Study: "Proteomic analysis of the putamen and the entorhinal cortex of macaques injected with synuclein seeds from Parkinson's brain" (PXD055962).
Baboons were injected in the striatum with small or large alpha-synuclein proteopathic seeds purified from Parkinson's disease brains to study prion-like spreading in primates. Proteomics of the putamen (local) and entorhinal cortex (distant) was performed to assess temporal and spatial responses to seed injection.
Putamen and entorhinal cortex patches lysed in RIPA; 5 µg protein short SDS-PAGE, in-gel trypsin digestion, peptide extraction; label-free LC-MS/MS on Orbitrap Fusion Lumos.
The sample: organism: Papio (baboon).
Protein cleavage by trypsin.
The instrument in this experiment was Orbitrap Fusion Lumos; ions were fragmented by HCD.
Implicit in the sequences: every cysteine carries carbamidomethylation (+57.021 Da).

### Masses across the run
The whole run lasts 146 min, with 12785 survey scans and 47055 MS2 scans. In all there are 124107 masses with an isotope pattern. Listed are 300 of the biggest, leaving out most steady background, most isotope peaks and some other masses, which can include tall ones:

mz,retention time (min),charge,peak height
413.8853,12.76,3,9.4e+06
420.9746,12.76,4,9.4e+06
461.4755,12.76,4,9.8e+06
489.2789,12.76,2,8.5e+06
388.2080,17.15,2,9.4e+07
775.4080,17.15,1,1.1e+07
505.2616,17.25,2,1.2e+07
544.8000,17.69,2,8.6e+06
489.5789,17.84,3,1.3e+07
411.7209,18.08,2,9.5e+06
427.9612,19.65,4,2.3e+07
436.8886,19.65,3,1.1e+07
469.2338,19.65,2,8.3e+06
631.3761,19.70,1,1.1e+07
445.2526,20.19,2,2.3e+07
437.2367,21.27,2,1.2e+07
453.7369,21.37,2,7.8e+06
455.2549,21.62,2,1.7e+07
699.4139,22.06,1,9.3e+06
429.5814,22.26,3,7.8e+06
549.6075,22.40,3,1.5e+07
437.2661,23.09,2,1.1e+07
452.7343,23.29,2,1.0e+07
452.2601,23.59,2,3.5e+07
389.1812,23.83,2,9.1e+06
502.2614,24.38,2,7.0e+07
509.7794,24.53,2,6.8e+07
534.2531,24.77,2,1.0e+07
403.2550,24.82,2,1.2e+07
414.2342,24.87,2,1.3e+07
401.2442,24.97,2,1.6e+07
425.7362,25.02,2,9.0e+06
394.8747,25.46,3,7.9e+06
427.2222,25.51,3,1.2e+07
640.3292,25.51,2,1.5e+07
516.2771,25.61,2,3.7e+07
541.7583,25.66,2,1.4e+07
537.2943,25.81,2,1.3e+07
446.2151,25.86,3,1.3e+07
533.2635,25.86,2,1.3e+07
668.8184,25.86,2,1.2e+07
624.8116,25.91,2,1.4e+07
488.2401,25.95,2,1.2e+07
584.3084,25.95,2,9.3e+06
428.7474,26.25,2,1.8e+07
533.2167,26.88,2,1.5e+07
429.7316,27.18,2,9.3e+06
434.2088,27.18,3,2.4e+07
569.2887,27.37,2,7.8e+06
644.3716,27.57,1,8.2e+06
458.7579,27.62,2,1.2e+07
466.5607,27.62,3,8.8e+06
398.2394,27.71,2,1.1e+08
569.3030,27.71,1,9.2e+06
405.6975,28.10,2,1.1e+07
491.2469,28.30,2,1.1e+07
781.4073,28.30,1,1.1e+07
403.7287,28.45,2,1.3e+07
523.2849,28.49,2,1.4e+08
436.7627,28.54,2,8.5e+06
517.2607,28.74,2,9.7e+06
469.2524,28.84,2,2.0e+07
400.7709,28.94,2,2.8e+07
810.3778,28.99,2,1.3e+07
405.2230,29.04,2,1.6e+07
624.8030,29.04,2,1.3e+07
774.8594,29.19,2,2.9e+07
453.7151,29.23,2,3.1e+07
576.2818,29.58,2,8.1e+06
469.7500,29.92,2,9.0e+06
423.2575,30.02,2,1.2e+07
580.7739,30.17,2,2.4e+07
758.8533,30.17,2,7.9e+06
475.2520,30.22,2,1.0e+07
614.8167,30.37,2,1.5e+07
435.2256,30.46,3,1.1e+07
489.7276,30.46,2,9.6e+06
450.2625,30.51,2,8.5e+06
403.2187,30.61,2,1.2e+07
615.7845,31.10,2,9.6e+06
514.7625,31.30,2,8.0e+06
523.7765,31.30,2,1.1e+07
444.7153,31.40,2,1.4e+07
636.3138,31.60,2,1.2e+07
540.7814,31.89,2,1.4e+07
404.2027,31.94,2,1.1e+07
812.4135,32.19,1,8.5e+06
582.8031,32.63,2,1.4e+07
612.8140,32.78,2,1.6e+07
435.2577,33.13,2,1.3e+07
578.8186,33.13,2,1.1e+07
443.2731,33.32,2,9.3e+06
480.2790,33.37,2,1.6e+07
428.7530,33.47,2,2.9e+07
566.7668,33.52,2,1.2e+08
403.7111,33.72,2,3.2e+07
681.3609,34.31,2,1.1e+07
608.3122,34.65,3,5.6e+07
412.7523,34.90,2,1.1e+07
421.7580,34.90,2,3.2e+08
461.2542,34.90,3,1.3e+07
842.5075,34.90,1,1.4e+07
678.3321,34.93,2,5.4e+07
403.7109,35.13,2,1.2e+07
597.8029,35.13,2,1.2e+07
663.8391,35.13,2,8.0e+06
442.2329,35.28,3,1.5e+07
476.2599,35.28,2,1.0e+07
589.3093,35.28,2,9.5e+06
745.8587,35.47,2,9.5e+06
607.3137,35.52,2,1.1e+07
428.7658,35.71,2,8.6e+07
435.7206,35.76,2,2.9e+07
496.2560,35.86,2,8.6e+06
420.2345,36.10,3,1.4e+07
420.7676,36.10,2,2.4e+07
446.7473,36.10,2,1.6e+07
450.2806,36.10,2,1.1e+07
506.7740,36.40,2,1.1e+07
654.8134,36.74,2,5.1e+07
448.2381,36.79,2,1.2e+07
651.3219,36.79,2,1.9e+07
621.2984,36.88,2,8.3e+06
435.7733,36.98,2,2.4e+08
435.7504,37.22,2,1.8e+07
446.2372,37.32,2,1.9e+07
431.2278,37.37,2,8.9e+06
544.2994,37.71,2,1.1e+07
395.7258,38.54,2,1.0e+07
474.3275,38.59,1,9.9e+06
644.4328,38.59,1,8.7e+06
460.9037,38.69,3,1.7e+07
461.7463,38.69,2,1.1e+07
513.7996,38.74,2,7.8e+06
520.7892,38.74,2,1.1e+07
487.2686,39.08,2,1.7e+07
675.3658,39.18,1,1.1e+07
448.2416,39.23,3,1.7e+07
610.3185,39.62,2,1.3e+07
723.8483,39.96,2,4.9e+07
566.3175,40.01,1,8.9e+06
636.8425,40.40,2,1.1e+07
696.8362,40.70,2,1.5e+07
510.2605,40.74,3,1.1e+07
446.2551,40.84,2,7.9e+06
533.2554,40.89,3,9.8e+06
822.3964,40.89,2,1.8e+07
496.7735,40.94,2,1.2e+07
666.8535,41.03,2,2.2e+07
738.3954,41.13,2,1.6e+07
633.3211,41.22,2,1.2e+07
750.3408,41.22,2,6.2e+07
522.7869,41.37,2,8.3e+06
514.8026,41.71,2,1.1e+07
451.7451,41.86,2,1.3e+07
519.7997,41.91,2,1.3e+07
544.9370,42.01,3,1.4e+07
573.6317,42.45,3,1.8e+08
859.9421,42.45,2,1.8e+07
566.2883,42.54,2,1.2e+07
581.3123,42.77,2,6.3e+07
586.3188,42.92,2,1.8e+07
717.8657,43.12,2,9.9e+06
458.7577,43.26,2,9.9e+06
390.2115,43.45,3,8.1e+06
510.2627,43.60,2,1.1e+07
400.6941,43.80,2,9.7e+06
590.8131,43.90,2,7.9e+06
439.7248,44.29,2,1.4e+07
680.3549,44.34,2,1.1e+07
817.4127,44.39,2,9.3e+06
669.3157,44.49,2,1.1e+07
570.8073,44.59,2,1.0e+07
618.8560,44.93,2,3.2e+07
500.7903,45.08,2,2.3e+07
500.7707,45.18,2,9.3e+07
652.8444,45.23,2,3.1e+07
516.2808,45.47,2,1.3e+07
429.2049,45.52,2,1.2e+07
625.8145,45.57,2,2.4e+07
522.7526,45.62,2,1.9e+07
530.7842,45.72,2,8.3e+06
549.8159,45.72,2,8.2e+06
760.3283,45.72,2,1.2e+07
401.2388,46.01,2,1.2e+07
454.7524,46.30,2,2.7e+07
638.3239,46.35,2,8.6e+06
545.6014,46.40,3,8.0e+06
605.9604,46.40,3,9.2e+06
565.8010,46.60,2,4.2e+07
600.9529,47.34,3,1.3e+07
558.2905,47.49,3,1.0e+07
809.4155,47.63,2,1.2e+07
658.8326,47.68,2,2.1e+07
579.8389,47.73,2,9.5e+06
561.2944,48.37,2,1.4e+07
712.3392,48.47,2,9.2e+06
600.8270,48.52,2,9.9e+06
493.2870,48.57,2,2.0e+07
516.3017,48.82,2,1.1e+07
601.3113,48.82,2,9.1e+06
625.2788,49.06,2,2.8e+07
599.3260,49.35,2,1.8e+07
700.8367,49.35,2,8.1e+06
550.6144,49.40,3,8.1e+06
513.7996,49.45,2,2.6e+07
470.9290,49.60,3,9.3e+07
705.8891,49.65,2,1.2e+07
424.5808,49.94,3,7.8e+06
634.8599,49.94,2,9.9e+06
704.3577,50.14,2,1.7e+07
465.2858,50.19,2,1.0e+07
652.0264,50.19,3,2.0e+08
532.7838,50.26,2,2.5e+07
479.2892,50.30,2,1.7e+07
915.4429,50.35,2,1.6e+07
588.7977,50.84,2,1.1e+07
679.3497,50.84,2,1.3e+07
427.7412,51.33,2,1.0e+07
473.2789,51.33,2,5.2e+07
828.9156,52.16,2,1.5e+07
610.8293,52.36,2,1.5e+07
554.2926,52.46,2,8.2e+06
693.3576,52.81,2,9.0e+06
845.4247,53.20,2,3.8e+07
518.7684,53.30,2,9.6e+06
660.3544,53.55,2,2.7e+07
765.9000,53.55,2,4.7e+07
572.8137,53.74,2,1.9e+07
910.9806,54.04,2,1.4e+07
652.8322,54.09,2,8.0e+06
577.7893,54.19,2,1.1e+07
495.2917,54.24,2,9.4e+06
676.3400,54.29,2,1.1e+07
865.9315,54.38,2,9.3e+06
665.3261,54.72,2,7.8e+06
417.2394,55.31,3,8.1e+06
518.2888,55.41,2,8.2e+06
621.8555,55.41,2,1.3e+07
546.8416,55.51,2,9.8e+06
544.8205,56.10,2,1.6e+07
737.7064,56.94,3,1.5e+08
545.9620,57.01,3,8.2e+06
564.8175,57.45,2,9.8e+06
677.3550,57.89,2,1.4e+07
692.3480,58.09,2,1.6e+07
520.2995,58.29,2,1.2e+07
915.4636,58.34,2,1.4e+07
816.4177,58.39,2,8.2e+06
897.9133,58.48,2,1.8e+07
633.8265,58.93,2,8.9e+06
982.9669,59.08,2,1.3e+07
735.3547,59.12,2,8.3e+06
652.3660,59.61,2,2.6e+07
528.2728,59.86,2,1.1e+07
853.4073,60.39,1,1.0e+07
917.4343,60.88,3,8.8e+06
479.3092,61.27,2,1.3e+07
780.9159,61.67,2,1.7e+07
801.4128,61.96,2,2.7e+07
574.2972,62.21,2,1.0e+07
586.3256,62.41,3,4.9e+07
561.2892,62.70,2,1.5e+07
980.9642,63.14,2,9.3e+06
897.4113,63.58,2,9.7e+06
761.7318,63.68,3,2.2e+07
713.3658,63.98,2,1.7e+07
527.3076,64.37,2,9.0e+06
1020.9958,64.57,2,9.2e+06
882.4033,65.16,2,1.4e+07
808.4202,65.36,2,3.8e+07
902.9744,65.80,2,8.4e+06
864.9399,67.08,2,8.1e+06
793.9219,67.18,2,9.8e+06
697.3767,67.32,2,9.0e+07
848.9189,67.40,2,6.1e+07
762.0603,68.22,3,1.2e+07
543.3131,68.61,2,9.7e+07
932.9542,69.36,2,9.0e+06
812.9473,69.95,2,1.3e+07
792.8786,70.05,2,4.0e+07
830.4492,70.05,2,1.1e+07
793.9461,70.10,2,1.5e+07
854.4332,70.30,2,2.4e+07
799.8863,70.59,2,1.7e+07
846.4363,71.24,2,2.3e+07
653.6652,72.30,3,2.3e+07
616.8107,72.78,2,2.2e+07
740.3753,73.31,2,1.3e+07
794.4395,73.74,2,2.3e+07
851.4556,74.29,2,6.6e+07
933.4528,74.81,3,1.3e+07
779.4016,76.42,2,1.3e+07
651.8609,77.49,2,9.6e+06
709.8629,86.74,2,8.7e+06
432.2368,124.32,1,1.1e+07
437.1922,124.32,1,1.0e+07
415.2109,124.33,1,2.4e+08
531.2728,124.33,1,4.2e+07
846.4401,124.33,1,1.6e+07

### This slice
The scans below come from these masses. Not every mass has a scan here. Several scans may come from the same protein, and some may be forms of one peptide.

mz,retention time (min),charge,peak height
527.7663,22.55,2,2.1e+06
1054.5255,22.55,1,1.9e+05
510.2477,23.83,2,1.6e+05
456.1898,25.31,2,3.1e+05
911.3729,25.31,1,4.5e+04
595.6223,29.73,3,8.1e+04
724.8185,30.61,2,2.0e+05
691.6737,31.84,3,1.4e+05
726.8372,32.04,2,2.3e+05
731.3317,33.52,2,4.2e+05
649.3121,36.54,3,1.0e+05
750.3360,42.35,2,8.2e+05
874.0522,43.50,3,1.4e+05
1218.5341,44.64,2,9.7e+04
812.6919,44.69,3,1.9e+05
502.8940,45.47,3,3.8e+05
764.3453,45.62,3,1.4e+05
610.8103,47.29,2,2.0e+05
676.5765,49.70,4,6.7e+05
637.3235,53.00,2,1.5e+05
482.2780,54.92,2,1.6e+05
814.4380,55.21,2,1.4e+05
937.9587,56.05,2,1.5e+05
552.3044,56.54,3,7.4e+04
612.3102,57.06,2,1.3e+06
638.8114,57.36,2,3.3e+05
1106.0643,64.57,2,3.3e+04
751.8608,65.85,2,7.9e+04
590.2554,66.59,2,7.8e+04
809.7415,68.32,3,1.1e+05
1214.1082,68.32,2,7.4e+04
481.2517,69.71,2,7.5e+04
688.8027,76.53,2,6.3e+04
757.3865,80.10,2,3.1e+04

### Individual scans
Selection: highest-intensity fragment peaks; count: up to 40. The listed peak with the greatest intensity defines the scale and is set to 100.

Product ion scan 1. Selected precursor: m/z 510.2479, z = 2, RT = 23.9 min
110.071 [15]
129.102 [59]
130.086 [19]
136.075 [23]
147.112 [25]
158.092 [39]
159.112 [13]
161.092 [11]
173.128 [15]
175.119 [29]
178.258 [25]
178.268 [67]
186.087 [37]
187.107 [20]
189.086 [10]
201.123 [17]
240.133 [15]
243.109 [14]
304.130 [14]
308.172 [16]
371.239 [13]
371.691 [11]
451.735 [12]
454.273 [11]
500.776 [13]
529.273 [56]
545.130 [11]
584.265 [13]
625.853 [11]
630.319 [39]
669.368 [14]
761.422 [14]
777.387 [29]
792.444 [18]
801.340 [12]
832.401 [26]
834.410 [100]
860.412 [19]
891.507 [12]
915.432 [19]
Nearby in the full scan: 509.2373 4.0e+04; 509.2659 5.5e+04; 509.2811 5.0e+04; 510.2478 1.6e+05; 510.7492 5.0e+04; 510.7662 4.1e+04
Likeliest peptide: NAGFTPQER (prob. 99%)
Source protein: DNA repair nuclease/redox regulator APEX1 (APEX1, A0A096NNL1, Papio anubis)
Peaks accounted for:
* 834.410 = y7
* 529.273 = y4
* 630.319 = y5
* 158.092 = a2
* 186.087 = b2
* 175.119 = y1
* 777.387 = y6
* 243.109 = b3

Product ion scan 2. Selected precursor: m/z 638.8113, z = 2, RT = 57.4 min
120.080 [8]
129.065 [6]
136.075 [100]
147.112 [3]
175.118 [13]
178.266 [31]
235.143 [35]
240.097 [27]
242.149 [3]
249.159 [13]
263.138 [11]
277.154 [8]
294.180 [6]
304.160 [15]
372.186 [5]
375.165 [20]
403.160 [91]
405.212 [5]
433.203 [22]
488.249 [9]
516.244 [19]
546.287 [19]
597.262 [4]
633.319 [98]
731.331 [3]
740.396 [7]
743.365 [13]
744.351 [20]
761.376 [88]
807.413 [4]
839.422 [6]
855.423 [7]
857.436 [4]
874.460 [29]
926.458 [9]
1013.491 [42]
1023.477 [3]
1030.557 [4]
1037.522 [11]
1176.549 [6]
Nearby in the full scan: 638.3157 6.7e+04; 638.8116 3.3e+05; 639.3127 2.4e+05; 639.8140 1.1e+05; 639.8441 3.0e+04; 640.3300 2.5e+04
Likeliest peptide: [-17.0265]-QQYLQSIEER (prob. 99%)
Source protein: Succinate dehydrogenase [ubiquinone] iron-sulfur subunit, mitochondrial (A0A096MXT4, Papio anubis)
Peaks accounted for:
* 136.075 = imm(Y)
* 633.319 = y5
* 403.160 = b3
* 761.376 = y6
* 874.460 = y7
* 240.097 = b2
* 433.203 = y3
* 744.351 = y6-17
* 375.165 = a3
* 516.244 = b4
* 546.287 = y4
* 304.160 = y2
* 175.118 = y1
* 249.159 = internal YL-28
* 743.365 = y6-18
* 1037.522 = y8
* 488.249 = a4
* 277.154 = internal YL
* 405.212 = internal QYL
* 372.186 = y6-18^2
* 857.436 = y7-17
* 242.149 = internal LQ
* 731.331 = b6

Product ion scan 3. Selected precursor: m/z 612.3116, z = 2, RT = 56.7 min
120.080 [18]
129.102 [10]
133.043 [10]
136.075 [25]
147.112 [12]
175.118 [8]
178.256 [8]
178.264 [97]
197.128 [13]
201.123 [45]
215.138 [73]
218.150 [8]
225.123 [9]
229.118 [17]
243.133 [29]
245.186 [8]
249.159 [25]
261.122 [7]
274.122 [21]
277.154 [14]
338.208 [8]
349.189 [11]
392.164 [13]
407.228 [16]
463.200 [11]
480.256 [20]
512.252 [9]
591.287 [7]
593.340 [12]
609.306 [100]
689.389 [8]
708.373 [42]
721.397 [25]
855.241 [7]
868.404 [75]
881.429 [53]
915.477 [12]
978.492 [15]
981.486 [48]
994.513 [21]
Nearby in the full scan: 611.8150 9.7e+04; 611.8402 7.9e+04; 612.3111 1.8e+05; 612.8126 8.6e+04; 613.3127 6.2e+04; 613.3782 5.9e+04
Likeliest peptide: ELICVPYMAK (prob. 50%); or EIICVPYMAK (prob. 50%)
Source protein: Ankyrin 2 (ANK2, A0A2I3MZ30, Papio anubis)
Fragments explained for the first candidate:
* 609.306 = y5
* 868.404 = y7
* 215.138 = a2
* 981.486 = y8
* 201.123 = y2-17
* 708.373 = y6
* 243.133 = b2
* 136.075 = imm(Y)
* 274.122 = internal IC
* 197.128 = internal VP
* 392.164 = internal PYM
* 147.112 = y1
* 349.189 = y3
* 463.200 = internal PYMA
* 133.043 = imm(C(cam))
* 129.102 = y1-18
* 225.123 = b2-18
* 512.252 = y4
* 218.150 = y2
* 338.208 = b3-18
* 261.122 = internal PY
Likely interfering peptide: DIICQIAYAR, charge 2, m/z 611.81; its peaks: y1 175.118, b2 229.118, y4 480.256, y5 593.340, y6 721.397, y7 881.429, y8 994.513

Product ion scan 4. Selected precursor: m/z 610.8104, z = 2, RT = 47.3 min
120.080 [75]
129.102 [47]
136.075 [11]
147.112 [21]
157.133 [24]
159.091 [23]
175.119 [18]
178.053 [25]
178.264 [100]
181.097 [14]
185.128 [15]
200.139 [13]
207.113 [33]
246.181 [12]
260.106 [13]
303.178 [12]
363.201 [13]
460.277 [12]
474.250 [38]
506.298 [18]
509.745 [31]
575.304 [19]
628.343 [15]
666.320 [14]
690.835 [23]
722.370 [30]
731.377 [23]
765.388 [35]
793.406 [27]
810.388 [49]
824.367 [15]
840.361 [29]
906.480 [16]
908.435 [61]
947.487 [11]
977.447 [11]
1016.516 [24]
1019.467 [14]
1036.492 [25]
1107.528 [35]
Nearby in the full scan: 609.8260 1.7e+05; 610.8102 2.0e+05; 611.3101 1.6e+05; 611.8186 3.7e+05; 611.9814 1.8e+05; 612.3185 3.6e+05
Likeliest peptide: IAQDAFDDVVK (prob. 99%)
Source protein: Formin like 2 (FMNL2, A0A096NG87, Papio anubis)
Peaks accounted for:
* 120.080 = imm(F)
* 908.435 = y8
* 129.102 = y1-18
* 1107.528 = y10
* 509.745 = y9-18^2
* 722.370 = y6
* 793.406 = y7
* 1036.492 = y9
* 157.133 = a2
* 147.112 = y1
* 575.304 = y5
* 185.128 = b2
* 1019.467 = y9-17
* 246.181 = y2
* 460.277 = y4

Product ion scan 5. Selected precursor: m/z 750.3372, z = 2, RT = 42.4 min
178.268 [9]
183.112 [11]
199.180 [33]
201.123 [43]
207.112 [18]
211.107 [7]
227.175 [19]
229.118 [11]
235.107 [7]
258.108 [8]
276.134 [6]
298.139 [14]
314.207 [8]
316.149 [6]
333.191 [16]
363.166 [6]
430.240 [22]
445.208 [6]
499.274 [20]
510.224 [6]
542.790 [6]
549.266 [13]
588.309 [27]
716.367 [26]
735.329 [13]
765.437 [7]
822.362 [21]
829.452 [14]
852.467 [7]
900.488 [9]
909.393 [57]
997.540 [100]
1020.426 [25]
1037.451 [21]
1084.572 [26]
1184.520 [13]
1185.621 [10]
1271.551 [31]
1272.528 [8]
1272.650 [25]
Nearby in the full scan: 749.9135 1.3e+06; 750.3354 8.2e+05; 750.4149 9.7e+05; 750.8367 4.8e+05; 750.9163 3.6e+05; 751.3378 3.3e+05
Likeliest peptide: EVSFQSSGESEWK (prob. 99%)
Source protein: Complement component 1 Q subcomponent-binding protein, mitochondrial (C1QBP, A0A2I3MR67, Papio anubis)
Peaks accounted for:
* 909.393 = y8
* 201.123 = a2
* 1271.551 = y11
* 1020.426 = b10-18
* 1037.451 = y9
* 822.362 = b8
* 207.112 = internal SF-28
* 333.191 = y2
* 298.139 = b3-18
* 549.266 = y4
* 735.329 = y6
* 1184.520 = y10
* 229.118 = b2
* 235.107 = internal SF
* 211.107 = b2-18
* 445.208 = b4-18
* 316.149 = b3
* 363.166 = internal SFQ
* 510.224 = y9-18^2
* 276.134 = internal FQ

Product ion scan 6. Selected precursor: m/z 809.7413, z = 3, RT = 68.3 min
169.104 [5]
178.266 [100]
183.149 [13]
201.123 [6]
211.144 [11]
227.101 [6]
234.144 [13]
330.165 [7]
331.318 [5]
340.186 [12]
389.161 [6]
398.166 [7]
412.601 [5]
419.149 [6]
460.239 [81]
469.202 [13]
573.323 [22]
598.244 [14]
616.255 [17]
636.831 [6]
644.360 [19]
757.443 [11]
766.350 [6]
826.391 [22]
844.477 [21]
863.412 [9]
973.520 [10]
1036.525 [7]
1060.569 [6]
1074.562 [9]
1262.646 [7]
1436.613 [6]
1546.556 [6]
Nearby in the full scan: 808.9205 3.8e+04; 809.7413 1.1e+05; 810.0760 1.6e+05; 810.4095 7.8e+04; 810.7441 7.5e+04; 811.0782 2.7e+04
Likeliest peptide: EGATGAEPLPLETSTESLALPESK (prob. 99%)
Source protein: Ankyrin 2 (ANK2, A0A2I3MZ30, Papio anubis)
Peaks accounted for:
* 460.239 = y4
* 826.391 = b9
* 573.323 = y5
* 844.477 = y8
* 644.360 = y6
* 616.255 = b7
* 598.244 = b7-18
* 234.144 = y2
* 183.149 = internal PL-28
* 469.202 = b6-18
* 340.186 = internal EPL
* 211.144 = internal PL
* 757.443 = y7
* 973.520 = y9
* 1074.562 = y10
* 1262.646 = y12
* 330.165 = internal ESL
* 1036.525 = b11
* 398.166 = b5-18
* 201.123 = internal SL
* 227.101 = internal EP

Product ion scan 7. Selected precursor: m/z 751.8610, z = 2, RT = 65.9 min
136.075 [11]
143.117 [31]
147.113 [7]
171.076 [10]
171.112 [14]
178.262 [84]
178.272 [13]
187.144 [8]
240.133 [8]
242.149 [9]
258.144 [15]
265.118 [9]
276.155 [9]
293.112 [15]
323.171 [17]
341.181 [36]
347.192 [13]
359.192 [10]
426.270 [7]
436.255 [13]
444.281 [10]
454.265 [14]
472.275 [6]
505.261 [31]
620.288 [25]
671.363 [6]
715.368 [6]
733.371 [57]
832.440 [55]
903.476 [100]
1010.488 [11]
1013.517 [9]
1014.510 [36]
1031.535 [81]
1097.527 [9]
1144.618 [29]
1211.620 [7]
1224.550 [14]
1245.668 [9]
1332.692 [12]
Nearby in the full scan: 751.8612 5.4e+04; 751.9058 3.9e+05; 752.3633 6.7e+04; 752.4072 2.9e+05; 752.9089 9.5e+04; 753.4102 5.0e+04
Likeliest peptide: YEISPDREYALF (prob. 60%)
Source protein: A-type potassium channel modulatory protein DPP6 (DPP6, A0A2I3LJ98, Papio anubis), if the peptide is right
Peaks accounted for:
* 293.112 = b2
* 1224.550 = b10
* 1010.488 = y8
* 136.075 = imm(Y)
* 1097.527 = y9
* 265.118 = a2

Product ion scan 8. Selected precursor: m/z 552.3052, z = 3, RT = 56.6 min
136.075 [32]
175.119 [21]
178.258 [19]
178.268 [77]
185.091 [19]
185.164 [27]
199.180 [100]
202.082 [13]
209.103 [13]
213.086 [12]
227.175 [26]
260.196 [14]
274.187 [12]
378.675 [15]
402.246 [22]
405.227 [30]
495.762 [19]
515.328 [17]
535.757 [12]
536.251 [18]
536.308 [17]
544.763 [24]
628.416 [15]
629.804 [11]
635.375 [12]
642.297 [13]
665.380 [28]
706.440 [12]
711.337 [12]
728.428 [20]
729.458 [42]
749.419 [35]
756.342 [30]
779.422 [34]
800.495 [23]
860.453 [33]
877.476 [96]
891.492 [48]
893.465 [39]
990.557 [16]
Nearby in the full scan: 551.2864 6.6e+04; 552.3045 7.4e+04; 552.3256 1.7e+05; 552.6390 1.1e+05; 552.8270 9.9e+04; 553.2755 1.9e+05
Likeliest peptide: AHYGNVNVATLLLNR (prob. 99%)
Source protein: Ankyrin 2 (ANK2, A0A2I3MZ30, Papio anubis)
Peaks accounted for:
* 729.458 = y6
* 136.075 = imm(Y)
* 756.342 = b7
* 800.495 = y7
* 402.246 = y3
* 175.119 = y1
* 515.328 = y4
* 378.675 = b7^2
* 628.416 = y5
* 209.103 = b2
* 642.297 = b6

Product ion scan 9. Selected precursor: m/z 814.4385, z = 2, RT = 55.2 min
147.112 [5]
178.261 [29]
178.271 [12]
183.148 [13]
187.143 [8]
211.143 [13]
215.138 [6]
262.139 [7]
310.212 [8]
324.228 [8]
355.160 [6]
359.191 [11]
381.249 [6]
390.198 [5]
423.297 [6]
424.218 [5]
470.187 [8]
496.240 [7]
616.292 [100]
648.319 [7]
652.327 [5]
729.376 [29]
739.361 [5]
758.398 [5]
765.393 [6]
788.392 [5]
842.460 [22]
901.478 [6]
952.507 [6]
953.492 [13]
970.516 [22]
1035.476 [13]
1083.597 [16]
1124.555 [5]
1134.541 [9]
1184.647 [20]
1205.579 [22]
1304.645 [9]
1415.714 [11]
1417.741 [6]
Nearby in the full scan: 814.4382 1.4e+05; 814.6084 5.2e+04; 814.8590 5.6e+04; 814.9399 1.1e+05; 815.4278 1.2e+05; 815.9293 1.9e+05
Likeliest peptide: LPLVAVCQVTSTPDK (prob. 99%)
Source protein: Deaminated glutathione amidase (NIT1, A0A096N0T0, Papio anubis)
Peaks accounted for:
* 729.376 = y7-18
* 1205.579 = y11
* 211.143 = b2
* 1035.476 = y9
* 183.148 = a2
* 359.191 = y3
* 1304.645 = y12
* 1134.541 = y10
* 310.212 = internal PLV
* 324.228 = b3
* 262.139 = y2
* 648.319 = y6
* 381.249 = internal PLVA
* 1417.741 = y13
* 423.297 = b4
* 147.112 = y1

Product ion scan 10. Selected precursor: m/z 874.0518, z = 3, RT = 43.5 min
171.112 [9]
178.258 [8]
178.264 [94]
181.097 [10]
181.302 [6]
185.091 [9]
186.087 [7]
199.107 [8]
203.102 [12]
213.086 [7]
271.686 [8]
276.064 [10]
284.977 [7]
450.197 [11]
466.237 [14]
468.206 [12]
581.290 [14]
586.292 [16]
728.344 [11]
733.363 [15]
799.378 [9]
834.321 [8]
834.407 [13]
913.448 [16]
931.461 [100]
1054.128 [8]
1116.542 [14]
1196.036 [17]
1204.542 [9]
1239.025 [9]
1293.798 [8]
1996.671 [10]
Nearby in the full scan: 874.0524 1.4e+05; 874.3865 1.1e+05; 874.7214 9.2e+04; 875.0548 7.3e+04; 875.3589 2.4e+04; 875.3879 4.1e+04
Likeliest peptide: ETPTGLTEEAACDEGQPTFGSSAHK (prob. 60%)
Source protein: Ankyrin 2 (ANK2, A0A2I3MZ30, Papio anubis), if the peptide is right
Peaks accounted for:
* 931.461 = y9
* 913.448 = y9-18
* 586.292 = y6
* 733.363 = y7
* 466.237 = y9^2
* 581.290 = b6-18
* 1116.542 = y11
* 834.407 = y8
* 203.102 = a2
* 468.206 = b5-18
* 181.097 = internal TP-18
* 276.064 = internal CD
* 171.112 = internal GL
* 199.107 = internal TP
* 213.086 = b2-18
* 186.087 = internal GQ

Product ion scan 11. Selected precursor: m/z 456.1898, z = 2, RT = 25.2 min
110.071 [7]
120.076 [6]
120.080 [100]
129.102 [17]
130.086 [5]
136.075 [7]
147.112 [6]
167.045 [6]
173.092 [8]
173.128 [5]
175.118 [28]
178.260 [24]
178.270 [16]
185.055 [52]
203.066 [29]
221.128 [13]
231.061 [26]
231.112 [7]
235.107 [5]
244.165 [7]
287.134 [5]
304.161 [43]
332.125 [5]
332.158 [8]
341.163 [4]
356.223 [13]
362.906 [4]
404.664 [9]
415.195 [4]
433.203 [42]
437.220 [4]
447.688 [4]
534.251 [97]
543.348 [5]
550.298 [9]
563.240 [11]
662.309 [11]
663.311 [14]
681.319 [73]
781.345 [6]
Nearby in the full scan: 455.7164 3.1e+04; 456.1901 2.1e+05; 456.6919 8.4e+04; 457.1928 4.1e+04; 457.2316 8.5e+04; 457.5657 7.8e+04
Likeliest peptide: DDFTEER (prob. 99%)
Source protein: Succinate dehydrogenase [ubiquinone] iron-sulfur subunit, mitochondrial (A0A096MXT4, Papio anubis)
Peaks accounted for:
* 120.080 = imm(F)
* 534.251 = y4
* 681.319 = y5
* 304.161 = y2
* 433.203 = y3
* 203.066 = a2
* 175.118 = y1
* 231.061 = b2
* 663.311 = y5-18
* 332.158 = y5-18^2
* 287.134 = y2-17
* 415.195 = y3-18
* 341.163 = y5^2

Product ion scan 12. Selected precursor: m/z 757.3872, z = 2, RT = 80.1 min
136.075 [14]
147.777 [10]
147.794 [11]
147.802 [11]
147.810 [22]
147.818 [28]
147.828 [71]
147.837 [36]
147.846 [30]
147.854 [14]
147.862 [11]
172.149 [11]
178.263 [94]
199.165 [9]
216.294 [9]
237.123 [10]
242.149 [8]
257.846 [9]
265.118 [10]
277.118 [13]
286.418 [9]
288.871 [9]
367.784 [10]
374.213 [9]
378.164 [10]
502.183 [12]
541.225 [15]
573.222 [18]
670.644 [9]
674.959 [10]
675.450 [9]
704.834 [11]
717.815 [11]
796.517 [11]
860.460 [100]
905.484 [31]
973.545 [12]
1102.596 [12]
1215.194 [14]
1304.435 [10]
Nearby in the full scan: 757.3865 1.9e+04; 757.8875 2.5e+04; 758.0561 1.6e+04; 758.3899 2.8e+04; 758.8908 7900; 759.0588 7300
Likeliest peptide: YTFEIPFLEAQR (prob. 90%)
Source protein: Synaptotagmin-17 (SYT17, A0A096NQJ8, Papio anubis)
Peaks accounted for:
* 860.460 = y7
* 541.225 = b4
* 136.075 = imm(Y)
* 1102.596 = y9
* 973.545 = y8
* 237.123 = a2
* 378.164 = internal TFE
* 265.118 = b2
* 374.213 = y3

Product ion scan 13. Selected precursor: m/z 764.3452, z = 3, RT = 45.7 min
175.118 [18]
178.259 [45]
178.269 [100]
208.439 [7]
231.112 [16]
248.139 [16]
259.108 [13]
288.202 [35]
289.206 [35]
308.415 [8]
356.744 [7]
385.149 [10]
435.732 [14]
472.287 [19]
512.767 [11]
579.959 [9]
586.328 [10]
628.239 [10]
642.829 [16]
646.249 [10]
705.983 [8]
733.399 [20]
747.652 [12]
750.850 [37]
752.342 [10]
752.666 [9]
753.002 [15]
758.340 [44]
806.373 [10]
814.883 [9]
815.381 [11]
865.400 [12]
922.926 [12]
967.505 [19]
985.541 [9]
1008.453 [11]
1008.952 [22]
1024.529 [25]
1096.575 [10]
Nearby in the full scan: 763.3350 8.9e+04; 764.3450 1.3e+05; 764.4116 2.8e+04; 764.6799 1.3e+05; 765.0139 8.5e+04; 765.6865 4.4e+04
Likeliest peptide: QFGDNTQGCTSAGPHFNPLSR (prob. 99%)
Source protein: Superoxide dismutase [Cu-Zn] (SOD1, A0A096NQK0, Papio anubis)
Peaks accounted for:
* 758.340 = precursor-18^3
* 750.850 = y14^2
* 1024.529 = y9
* 1008.952 = y19^2 M+1
* 733.399 = y6
* 472.287 = y4
* 967.505 = y8
* 175.118 = y1
* 248.139 = a2
* 435.732 = y7^2
* 259.108 = b2-17
* 865.400 = y16^2
* 1008.453 = y19^2
* 512.767 = y9^2
* 815.381 = y15^2 M+1
* 586.328 = y5
* 806.373 = y15-17^2
* 646.249 = b6-17
* 814.883 = y15^2

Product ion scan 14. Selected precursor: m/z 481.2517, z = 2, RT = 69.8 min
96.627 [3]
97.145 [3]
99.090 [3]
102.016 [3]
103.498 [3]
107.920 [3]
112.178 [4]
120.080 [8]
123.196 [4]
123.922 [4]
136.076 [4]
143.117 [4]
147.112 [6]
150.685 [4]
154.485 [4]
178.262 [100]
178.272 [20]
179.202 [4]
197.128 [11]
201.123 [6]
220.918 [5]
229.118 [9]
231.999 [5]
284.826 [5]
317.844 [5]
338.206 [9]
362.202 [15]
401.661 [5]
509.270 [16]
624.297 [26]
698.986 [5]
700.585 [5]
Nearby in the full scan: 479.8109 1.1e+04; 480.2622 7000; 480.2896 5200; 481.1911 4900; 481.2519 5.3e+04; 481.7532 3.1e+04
Likeliest peptide: [-17.0265]-QLLDFSQK (prob. 98%)
Source protein: Exportin-1 (XPO1, A0A096MSI6, Papio anubis)
Peaks accounted for:
* 624.297 = y5
* 509.270 = y4
* 362.202 = y3
* 197.128 = a2
* 338.206 = b3
* 120.080 = imm(F)
* 147.112 = y1

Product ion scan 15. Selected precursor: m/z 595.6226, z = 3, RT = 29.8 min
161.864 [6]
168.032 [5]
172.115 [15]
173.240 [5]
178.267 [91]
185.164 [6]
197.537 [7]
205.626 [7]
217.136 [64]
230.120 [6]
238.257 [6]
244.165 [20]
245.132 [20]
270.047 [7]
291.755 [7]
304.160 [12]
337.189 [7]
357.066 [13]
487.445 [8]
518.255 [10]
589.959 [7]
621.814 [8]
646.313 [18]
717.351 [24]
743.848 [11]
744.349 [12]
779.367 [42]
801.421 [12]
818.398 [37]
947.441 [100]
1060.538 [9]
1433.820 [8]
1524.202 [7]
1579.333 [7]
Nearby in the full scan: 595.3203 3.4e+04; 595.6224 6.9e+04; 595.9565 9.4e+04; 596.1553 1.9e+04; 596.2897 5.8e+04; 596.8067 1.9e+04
Likeliest peptide: GAVAEDGDELKTEPEPK (prob. 90%)
Source protein: DNA repair nuclease/redox regulator APEX1 (APEX1, A0A096NNL1, Papio anubis)
Peaks accounted for:
* 779.367 = y14^2
* 244.165 = y2
* 744.349 = y13^2 M+1
* 743.848 = y13^2
* 621.814 = y11^2
Likely interfering peptide: MIETAQVDER, charge 2, m/z 596.29; its peaks: b2 245.132, y2 304.160, y4 518.255, y5 646.313, y6 717.351, y7 818.398, y8 947.441

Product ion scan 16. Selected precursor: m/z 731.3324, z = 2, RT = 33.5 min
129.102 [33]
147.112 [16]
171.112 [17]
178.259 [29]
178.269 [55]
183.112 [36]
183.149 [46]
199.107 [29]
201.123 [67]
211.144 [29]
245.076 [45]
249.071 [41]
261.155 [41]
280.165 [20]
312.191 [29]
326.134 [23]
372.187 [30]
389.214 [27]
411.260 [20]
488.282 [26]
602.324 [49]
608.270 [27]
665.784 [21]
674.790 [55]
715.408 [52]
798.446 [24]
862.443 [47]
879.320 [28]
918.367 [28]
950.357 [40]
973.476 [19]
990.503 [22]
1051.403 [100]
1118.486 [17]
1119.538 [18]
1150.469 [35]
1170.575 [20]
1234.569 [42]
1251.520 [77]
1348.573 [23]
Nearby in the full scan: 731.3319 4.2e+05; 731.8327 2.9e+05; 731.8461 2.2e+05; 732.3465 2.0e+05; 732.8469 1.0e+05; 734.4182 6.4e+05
Likeliest peptide: LPTVTAKEDEEDD (prob. 99%)
Source protein: A-type potassium channel modulatory protein DPP6 (DPP6, A0A2I3LJ98, Papio anubis)
Peaks accounted for:
* 1051.403 = y9
* 1251.520 = y11
* 674.790 = y12^2
* 183.149 = a2
* 249.071 = y2
* 950.357 = y8
* 1150.469 = y10
* 312.191 = b3
* 211.144 = b2
* 879.320 = y7
* 1348.573 = y12
* 665.784 = y12-18^2
* 411.260 = b4
Likely interfering peptide: EVDEQM[+15.9949]LNVQNK, charge 2, m/z 731.84; its peaks: y1 147.112, y2 261.155, y3 389.214, y4 488.282, y5 602.324, y6 715.408, y7 862.443, y8 990.503, y9 1119.538, y10 1234.569

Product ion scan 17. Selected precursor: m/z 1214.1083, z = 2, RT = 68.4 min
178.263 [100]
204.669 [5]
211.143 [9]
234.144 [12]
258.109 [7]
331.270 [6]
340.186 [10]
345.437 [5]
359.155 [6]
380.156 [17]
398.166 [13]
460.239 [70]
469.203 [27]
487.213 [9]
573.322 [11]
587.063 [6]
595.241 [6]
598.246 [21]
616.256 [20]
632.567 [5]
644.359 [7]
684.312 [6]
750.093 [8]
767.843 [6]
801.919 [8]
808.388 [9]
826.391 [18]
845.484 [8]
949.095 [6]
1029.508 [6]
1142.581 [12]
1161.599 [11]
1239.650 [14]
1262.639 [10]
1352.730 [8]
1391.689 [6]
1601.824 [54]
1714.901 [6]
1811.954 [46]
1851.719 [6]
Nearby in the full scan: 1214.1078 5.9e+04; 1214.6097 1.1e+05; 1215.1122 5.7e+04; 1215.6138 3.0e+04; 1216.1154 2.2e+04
Same neutral mass as scan 6, at another charge and at about the same time. The peaks in common include that scan's b7, b9, y2, y4, y5, y6 and y12.
Likeliest peptide: EGATGAEPLPLETSTESLALPESK (prob. 99%)
Source protein: Ankyrin 2 (ANK2, A0A2I3MZ30, Papio anubis)
Peaks accounted for:
* 460.239 = y4
* 1601.824 = y15
* 1811.954 = y17
* 469.203 = b6-18
* 598.246 = b7-18
* 616.256 = b7
* 826.391 = b9
* 398.166 = b5-18
* 234.144 = y2
* 1161.599 = y11
* 573.322 = y5
* 1262.639 = y12
* 340.186 = internal EPL
* 808.388 = b9-18
* 487.213 = b6
* 211.143 = internal PL
* 258.109 = b3
* 644.359 = y6
* 359.155 = b4
* 1391.689 = y13
* 1714.901 = y16

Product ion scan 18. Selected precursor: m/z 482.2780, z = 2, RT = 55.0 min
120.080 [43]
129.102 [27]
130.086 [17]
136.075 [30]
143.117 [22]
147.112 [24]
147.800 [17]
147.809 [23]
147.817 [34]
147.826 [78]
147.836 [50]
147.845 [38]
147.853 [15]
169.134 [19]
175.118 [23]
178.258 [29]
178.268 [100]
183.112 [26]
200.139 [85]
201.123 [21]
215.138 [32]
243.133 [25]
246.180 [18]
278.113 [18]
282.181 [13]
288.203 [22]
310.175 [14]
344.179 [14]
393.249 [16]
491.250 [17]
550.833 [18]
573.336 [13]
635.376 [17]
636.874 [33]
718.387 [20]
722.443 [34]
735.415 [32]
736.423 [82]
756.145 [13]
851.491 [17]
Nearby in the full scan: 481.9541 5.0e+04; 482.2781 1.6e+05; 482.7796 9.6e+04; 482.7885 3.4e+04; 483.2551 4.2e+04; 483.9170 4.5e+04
Likeliest peptide: NLTELFVK (prob. 99%)
Source protein: CCA tRNA nucleotidyltransferase 1, mitochondrial (TRNT1, A0A096N3W8, Papio anubis)
Peaks accounted for:
* 200.139 = a2
* 736.423 = y6
* 120.080 = imm(F)
* 129.102 = y1-18
* 147.112 = y1
* 246.180 = y2
* 130.086 = y1-17
* 491.250 = internal TELF
* 635.376 = y5
* 393.249 = y3
* 344.179 = internal LTE

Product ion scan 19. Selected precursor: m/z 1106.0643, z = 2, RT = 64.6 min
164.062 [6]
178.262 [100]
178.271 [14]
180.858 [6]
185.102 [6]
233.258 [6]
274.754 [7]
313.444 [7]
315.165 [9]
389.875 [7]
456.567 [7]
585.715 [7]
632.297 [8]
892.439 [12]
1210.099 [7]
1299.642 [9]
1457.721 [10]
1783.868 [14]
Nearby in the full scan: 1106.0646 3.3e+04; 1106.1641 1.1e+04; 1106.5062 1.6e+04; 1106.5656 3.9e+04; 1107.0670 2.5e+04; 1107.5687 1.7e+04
Likeliest peptide: SGVALPGTAGTPADSEAGLLEAAR (prob. 60%)
Source protein: Phosphoinositide phospholipase C (PLCL1, A0A2I3LVH2, Papio anubis), if the peptide is right
Peaks accounted for:
* 1783.868 = y19
* 892.439 = y19^2
* 1457.721 = y15
* 315.165 = b4
* 1299.642 = y13

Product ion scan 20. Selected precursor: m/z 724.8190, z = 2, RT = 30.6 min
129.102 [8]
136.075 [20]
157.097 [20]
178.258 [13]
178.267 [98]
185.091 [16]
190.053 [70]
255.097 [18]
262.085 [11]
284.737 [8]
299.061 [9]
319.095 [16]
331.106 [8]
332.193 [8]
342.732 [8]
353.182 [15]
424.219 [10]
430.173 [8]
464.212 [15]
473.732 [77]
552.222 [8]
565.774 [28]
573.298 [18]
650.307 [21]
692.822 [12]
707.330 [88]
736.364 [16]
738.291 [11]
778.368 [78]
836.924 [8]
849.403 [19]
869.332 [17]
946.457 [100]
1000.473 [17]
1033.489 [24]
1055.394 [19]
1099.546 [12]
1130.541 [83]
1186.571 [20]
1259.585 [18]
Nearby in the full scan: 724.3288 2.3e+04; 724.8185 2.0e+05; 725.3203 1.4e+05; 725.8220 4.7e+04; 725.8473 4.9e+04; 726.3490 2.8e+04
Likeliest peptide: [+42.0106]-M[+15.9949]EPSPAAGGSETTR (prob. 99%)
Source protein: Probable proton-coupled zinc antiporter SLC30A3 (SLC30A3, A0A2I3N9Q5, Papio anubis)
Peaks accounted for:
* 946.457 = y10
* 707.330 = y7
* 1130.541 = y12
* 778.368 = y8
* 473.732 = y10^2
* 190.053 = b1
* 565.774 = y12^2
* 1033.489 = y11
* 650.307 = y6
* 157.097 = internal PS-28
* 849.403 = y9
* 1259.585 = y13
* 255.097 = b2-64
* 319.095 = b2
* 185.091 = internal PS
* 353.182 = internal PSPA
* 692.822 = precursor-64^2
* 424.219 = internal PSPAA

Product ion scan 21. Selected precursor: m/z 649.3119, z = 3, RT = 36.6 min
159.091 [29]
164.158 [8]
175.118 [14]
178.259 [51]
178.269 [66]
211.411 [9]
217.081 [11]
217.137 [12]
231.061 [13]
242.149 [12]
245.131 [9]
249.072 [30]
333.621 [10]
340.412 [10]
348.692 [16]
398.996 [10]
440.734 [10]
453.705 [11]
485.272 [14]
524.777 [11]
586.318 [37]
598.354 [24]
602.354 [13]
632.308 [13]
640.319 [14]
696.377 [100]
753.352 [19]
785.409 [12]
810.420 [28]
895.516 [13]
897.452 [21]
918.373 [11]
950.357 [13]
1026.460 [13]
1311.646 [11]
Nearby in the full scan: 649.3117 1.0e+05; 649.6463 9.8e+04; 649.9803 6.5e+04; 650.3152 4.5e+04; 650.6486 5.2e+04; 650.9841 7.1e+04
Against scan 16, this peptide measures about 484.26 Da heavier. The peaks in common include that scan's y2 and y8. Moved by the same mass: scan 16's b4 to 895.516 (b8 here).
Likeliest peptide: IQDKLPTVTAKEDEEDD (prob. 90%)
Source protein: A-type potassium channel modulatory protein DPP6 (DPP6, A0A2I3LJ98, Papio anubis)
Peaks accounted for:
* 249.072 = y2
* 598.354 = b5
* 485.272 = b4
* 895.516 = b8
* 231.061 = y2-18
* 950.357 = y8
* 242.149 = b2

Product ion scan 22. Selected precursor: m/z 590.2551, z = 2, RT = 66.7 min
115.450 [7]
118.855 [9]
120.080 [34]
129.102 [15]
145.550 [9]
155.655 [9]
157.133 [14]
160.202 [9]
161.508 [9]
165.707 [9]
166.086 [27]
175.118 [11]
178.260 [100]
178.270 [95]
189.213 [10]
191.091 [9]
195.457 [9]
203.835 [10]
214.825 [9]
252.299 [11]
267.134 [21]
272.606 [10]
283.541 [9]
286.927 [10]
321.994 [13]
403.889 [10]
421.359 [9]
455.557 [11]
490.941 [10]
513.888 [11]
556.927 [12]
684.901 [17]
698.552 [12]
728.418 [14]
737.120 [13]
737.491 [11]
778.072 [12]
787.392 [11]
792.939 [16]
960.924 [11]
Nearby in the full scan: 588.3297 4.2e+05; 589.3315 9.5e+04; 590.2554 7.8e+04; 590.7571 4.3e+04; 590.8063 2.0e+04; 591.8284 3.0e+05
Likeliest peptide: KNCSEEEQR (prob. 60%)
Source protein: Small integral membrane protein 31 (SMIM31, A0A2I3LR62, Papio anubis), if the peptide is right
Peaks accounted for:
* 175.118 = y1

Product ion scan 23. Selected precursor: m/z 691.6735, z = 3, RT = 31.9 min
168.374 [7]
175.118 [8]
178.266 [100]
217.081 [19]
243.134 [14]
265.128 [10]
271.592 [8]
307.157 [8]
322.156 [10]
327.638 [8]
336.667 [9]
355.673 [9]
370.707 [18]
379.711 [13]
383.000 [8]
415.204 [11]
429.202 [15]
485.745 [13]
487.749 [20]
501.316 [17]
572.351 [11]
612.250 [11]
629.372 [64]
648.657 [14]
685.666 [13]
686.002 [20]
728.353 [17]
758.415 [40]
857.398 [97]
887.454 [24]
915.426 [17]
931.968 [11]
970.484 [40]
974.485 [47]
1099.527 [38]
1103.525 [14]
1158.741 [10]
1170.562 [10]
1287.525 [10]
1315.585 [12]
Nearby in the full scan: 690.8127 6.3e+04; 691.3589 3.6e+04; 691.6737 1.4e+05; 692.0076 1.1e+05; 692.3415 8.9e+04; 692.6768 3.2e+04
Likeliest peptide: ERAEELELESEEGATRPK (prob. 99%)
Source protein: Ankyrin 2 (ANK2, A0A2I3MZ30, Papio anubis)
Peaks accounted for:
* 857.398 = b7
* 629.372 = y6
* 974.485 = y9
* 758.415 = y7
* 970.484 = b8
* 1099.527 = b9
* 887.454 = y8
* 487.749 = y9^2
* 686.002 = precursor-17^3
* 217.081 = internal ES
* 370.707 = y7-18^2
* 501.316 = y4
* 728.353 = b6
* 915.426 = b16^2
* 429.202 = b7^2
* 1103.525 = y10
* 243.134 = internal EL
* 648.657 = y17^3
* 485.745 = b8^2
* 379.711 = y7^2
* 685.666 = precursor-18^3
* 1315.585 = b11
* 572.351 = y5
* 355.673 = b6-18^2

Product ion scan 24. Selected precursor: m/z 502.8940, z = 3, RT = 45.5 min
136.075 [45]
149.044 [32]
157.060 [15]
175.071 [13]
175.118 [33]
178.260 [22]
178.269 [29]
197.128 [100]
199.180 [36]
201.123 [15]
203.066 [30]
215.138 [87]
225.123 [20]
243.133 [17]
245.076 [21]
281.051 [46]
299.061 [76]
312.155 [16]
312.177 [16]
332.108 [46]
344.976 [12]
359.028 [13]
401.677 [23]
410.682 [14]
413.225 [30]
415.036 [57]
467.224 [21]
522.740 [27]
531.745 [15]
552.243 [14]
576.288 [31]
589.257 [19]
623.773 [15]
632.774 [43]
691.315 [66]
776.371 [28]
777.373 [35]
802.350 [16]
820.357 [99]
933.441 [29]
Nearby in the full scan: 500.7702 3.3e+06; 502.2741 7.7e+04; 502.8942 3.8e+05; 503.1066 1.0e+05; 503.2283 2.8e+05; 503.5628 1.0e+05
Likeliest peptide: ELSDEIEDYTHR (prob. 99%)
Source protein: Protein SCAI (SCAI, A0A096NJY8, Papio anubis)
Peaks accounted for:
* 820.357 = y6
* 215.138 = a2
* 691.315 = y5
* 332.108 = internal SDE
* 136.075 = imm(Y)
* 632.774 = y10^2
* 175.118 = y1
* 576.288 = y4
* 203.066 = internal SD
* 413.225 = y3
* 933.441 = y7
* 522.740 = y8-18^2
* 401.677 = y6-18^2
* 245.076 = internal DE
* 467.224 = y7^2
* 225.123 = b2-18
* 589.257 = y9^2
* 243.133 = b2
* 312.155 = b3-18
* 312.177 = y2
* 802.350 = y6-18
* 201.123 = internal LS
* 531.745 = y8^2
* 623.773 = y10-18^2
* 410.682 = y6^2
* 175.071 = internal SD-28

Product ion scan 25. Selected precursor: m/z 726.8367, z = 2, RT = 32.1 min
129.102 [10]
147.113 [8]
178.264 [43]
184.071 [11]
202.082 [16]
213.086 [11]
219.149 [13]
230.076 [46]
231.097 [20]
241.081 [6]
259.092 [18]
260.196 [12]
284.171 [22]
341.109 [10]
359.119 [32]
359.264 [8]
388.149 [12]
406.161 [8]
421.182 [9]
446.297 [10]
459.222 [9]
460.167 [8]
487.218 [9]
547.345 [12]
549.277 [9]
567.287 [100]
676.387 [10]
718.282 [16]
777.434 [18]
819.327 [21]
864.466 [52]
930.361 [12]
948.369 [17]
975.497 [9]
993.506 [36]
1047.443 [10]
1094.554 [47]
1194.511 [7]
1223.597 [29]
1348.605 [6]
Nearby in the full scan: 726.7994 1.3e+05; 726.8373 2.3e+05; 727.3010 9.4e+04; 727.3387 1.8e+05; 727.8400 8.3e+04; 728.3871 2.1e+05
Likeliest peptide: NDETESTETSVLK (prob. 99%)
Source protein: Ankyrin 2 (ANK2, A0A2I3MZ30, Papio anubis)
Peaks accounted for:
* 864.466 = y8
* 1094.554 = y10
* 230.076 = b2
* 993.506 = y9
* 359.119 = b3
* 1223.597 = y11
* 231.097 = internal ET
* 777.434 = y7
* 202.082 = a2
* 260.196 = y2
* 547.345 = y5
* 213.086 = internal ET-18
* 676.387 = y6
* 129.102 = y1-18
* 341.109 = b3-18
* 446.297 = y4
* 975.497 = y9-18
* 147.113 = y1
* 359.264 = y3
* 460.167 = b4

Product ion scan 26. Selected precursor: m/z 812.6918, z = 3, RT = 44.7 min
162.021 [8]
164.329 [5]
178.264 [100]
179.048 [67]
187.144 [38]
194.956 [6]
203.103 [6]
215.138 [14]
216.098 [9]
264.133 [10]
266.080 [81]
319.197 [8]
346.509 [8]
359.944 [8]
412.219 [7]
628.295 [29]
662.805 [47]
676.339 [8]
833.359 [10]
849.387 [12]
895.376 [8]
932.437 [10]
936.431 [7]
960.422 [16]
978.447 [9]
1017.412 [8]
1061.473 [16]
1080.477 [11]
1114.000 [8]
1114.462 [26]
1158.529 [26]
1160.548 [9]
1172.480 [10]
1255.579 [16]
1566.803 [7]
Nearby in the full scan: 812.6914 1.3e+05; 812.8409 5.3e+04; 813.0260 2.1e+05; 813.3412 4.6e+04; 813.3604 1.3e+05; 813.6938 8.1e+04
Likeliest peptide: TLSQSSESGTLSSGPPGHTMEVSC (prob. 90%)
Source protein: Protein NDRG2 (NDRG2, A0A096NNN1, Papio anubis)
Peaks accounted for:
* 266.080 = y2
* 179.048 = y1
* 187.144 = a2
* 1114.462 = y10
* 215.138 = b2
* 1160.548 = b12-18
* 216.098 = internal SQ
* 1017.412 = y9
* 412.219 = b4-18

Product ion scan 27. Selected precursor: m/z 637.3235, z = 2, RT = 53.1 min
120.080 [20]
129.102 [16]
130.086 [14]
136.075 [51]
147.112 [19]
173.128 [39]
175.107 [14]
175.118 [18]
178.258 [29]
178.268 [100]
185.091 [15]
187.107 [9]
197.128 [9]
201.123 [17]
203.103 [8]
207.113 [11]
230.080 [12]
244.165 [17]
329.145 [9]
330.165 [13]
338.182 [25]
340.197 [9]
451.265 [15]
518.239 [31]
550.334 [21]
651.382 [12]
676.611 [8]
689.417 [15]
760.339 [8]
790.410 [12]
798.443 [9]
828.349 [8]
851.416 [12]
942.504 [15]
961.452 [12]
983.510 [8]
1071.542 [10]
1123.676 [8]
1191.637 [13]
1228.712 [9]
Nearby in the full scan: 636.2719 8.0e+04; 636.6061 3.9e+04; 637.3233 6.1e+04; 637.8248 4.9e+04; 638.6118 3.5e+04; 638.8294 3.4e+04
Likeliest peptide: TTESGFTPLHIA (prob. 99%)
Source protein: Ankyrin 2 (ANK2, A0A2I3MZ30, Papio anubis)
Peaks accounted for:
* 550.334 = y5
* 120.080 = imm(F)
* 942.504 = y9
* 185.091 = b2-18
* 175.107 = a2
* 651.382 = y6
* 1071.542 = y10
* 798.443 = y7
* 340.197 = y3
* 203.103 = b2

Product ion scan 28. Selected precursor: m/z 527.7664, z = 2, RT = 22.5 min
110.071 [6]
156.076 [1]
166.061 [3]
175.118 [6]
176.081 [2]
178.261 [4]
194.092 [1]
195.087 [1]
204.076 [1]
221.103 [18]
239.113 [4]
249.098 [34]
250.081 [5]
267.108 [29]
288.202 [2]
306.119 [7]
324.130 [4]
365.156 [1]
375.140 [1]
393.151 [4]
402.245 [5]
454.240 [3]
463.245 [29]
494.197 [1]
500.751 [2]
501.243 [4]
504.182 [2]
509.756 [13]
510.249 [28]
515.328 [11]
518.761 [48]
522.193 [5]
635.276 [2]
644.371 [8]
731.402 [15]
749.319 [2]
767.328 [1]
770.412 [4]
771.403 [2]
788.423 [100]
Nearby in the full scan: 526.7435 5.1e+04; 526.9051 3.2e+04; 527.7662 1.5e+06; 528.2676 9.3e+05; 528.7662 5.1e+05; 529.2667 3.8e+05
Likeliest peptide: EHGSELNLR (prob. 99%)
Source protein: Glucose-6-phosphate isomerase (GPI, A0A2I3NEH6, Papio anubis)
Peaks accounted for:
* 788.423 = y7
* 518.761 = precursor-18^2
* 249.098 = b2-18
* 463.245 = y8^2
* 267.108 = b2
* 731.402 = y6
* 515.328 = y4
* 644.371 = y5
* 306.119 = b3-18
* 175.118 = y1
* 110.071 = imm(H)
* 402.245 = y3
* 522.193 = b5-18
* 239.113 = a2
* 324.130 = b3
* 393.151 = b4-18
* 770.412 = y7-18
* 454.240 = y8-18^2
* 288.202 = y2
* 771.403 = y7-17
* 749.319 = b7-18
* 635.276 = b6-18
* 195.087 = internal HG
* 767.328 = b7

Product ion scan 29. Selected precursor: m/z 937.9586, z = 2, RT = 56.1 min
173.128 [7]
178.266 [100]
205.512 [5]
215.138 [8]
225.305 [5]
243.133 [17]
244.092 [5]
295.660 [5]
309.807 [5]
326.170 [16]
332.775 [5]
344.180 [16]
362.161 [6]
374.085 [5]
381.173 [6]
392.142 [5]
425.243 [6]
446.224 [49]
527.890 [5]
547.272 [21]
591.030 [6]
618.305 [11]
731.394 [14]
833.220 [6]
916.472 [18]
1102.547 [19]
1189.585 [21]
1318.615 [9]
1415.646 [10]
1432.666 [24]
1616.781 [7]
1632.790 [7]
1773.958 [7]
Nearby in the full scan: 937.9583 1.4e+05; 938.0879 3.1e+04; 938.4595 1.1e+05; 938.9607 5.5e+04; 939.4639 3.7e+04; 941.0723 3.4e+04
Likeliest peptide: IETVNESWNALATPSDK (prob. 99%)
Source protein: Cytoplasmic aconitate hydratase (ACO1, A0A096P1E0, Papio anubis)
Peaks accounted for:
* 446.224 = y4
* 1432.666 = y13
* 1189.585 = y11
* 547.272 = y5
* 1102.547 = y10
* 916.472 = y9
* 243.133 = b2
* 326.170 = b3-18
* 344.180 = b3
* 731.394 = y7
* 618.305 = y6
* 1415.646 = y13-17
* 1318.615 = y12
* 215.138 = a2
* 1632.790 = y15
* 425.243 = b4-18
* 244.092 = internal NE

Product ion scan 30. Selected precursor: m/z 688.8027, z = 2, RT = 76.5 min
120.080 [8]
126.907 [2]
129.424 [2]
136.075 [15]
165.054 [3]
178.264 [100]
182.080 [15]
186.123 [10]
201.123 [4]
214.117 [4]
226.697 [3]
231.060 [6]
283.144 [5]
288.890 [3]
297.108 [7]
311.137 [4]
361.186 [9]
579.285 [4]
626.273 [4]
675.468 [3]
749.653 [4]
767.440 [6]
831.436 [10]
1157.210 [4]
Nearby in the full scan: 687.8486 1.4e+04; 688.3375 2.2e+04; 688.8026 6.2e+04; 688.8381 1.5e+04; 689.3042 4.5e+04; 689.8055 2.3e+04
Likeliest peptide: NVFFENTIDDY (prob. 99%)
Source protein: Protein SCAI (SCAI, A0A096NJY8, Papio anubis)
Peaks accounted for:
* 136.075 = imm(Y)
* 182.080 = y1
* 186.123 = a2
* 361.186 = b3
* 120.080 = imm(F)
* 297.108 = y2
* 626.273 = y5
* 214.117 = b2

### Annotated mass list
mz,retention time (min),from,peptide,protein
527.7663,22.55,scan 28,EHGSELNLR,GPI
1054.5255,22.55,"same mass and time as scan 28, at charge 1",EHGSELNLR,GPI
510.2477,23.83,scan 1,NAGFTPQER,APEX1
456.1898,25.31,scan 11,DDFTEER,"Succinate dehydrogenase [ubiquinone] iron-sulfur subunit, mitochondrial (A0A096MXT4)"
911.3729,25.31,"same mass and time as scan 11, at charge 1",DDFTEER,"Succinate dehydrogenase [ubiquinone] iron-sulfur subunit, mitochondrial (A0A096MXT4)"
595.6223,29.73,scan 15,GAVAEDGDELKTEPEPK,APEX1
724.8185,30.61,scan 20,[+42.0106]-M[+15.9949]EPSPAAGGSETTR,SLC30A3
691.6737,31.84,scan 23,ERAEELELESEEGATRPK,ANK2
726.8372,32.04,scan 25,NDETESTETSVLK,ANK2
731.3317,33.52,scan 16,LPTVTAKEDEEDD,DPP6
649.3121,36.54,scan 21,IQDKLPTVTAKEDEEDD,DPP6
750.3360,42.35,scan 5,EVSFQSSGESEWK,C1QBP
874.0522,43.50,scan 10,ETPTGLTEEAACDEGQPTFGSSAHK (uncertain),"ANK2, if the peptide is right"
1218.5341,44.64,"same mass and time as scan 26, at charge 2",TLSQSSESGTLSSGPPGHTMEVSC,NDRG2
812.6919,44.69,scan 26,TLSQSSESGTLSSGPPGHTMEVSC,NDRG2
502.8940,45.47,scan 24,ELSDEIEDYTHR,SCAI
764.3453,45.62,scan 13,QFGDNTQGCTSAGPHFNPLSR,SOD1
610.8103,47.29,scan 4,IAQDAFDDVVK,FMNL2
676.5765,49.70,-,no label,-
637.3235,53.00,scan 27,TTESGFTPLHIA,ANK2
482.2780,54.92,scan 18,NLTELFVK,TRNT1
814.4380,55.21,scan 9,LPLVAVCQVTSTPDK,NIT1
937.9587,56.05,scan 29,IETVNESWNALATPSDK,ACO1
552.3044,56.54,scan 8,AHYGNVNVATLLLNR,ANK2
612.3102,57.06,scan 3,ELICVPYMAK (I or L uncertain),ANK2
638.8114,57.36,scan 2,[-17.0265]-QQYLQSIEER,"Succinate dehydrogenase [ubiquinone] iron-sulfur subunit, mitochondrial (A0A096MXT4)"
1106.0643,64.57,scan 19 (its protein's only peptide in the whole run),SGVALPGTAGTPADSEAGLLEAAR (uncertain),"PLCL1, if the peptide is right (rests on one peptide)"
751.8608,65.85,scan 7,YEISPDREYALF (uncertain),"DPP6, if the peptide is right"
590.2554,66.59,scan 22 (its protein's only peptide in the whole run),KNCSEEEQR (uncertain),"SMIM31, if the peptide is right (rests on one peptide)"
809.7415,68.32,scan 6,EGATGAEPLPLETSTESLALPESK,ANK2
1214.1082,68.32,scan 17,EGATGAEPLPLETSTESLALPESK,ANK2
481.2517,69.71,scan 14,[-17.0265]-QLLDFSQK,XPO1
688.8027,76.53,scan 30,NVFFENTIDDY,SCAI
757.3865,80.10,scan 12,YTFEIPFLEAQR,SYT17

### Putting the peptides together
- Scans 1 and 15: 2 peptides of DNA repair nuclease/redox regulator APEX1 (APEX1, A0A096NNL1, Papio anubis). These scans cover residues 8-24 and 229-237 of its 318 residues.
- Scans 2 and 11: 2 peptides of Succinate dehydrogenase [ubiquinone] iron-sulfur subunit, mitochondrial (A0A096MXT4, Papio anubis). These scans cover residues 168-177 and 224-230 of its 280 residues.
- Scans 3, 6, 8, 17, 23, 25 and 27: 6 peptides of Ankyrin 2 (ANK2, A0A2I3MZ30, Papio anubis). These scans cover residues 244-270, 1347-1356, 1503-1515, 3157-3180 and 3427-3444 of its 4144 residues. Scan 10 may belong here too.
- Scans 16 and 21: 2 peptides of A-type potassium channel modulatory protein DPP6 (DPP6, A0A2I3LJ98, Papio anubis). These scans cover residues 787-803 of its 803 residues. Scan 7 may belong here too.
- Scans 24 and 30: 2 peptides of Protein SCAI (SCAI, A0A096NJY8, Papio anubis). These scans cover residues 227-238 and 619-629 of its 629 residues.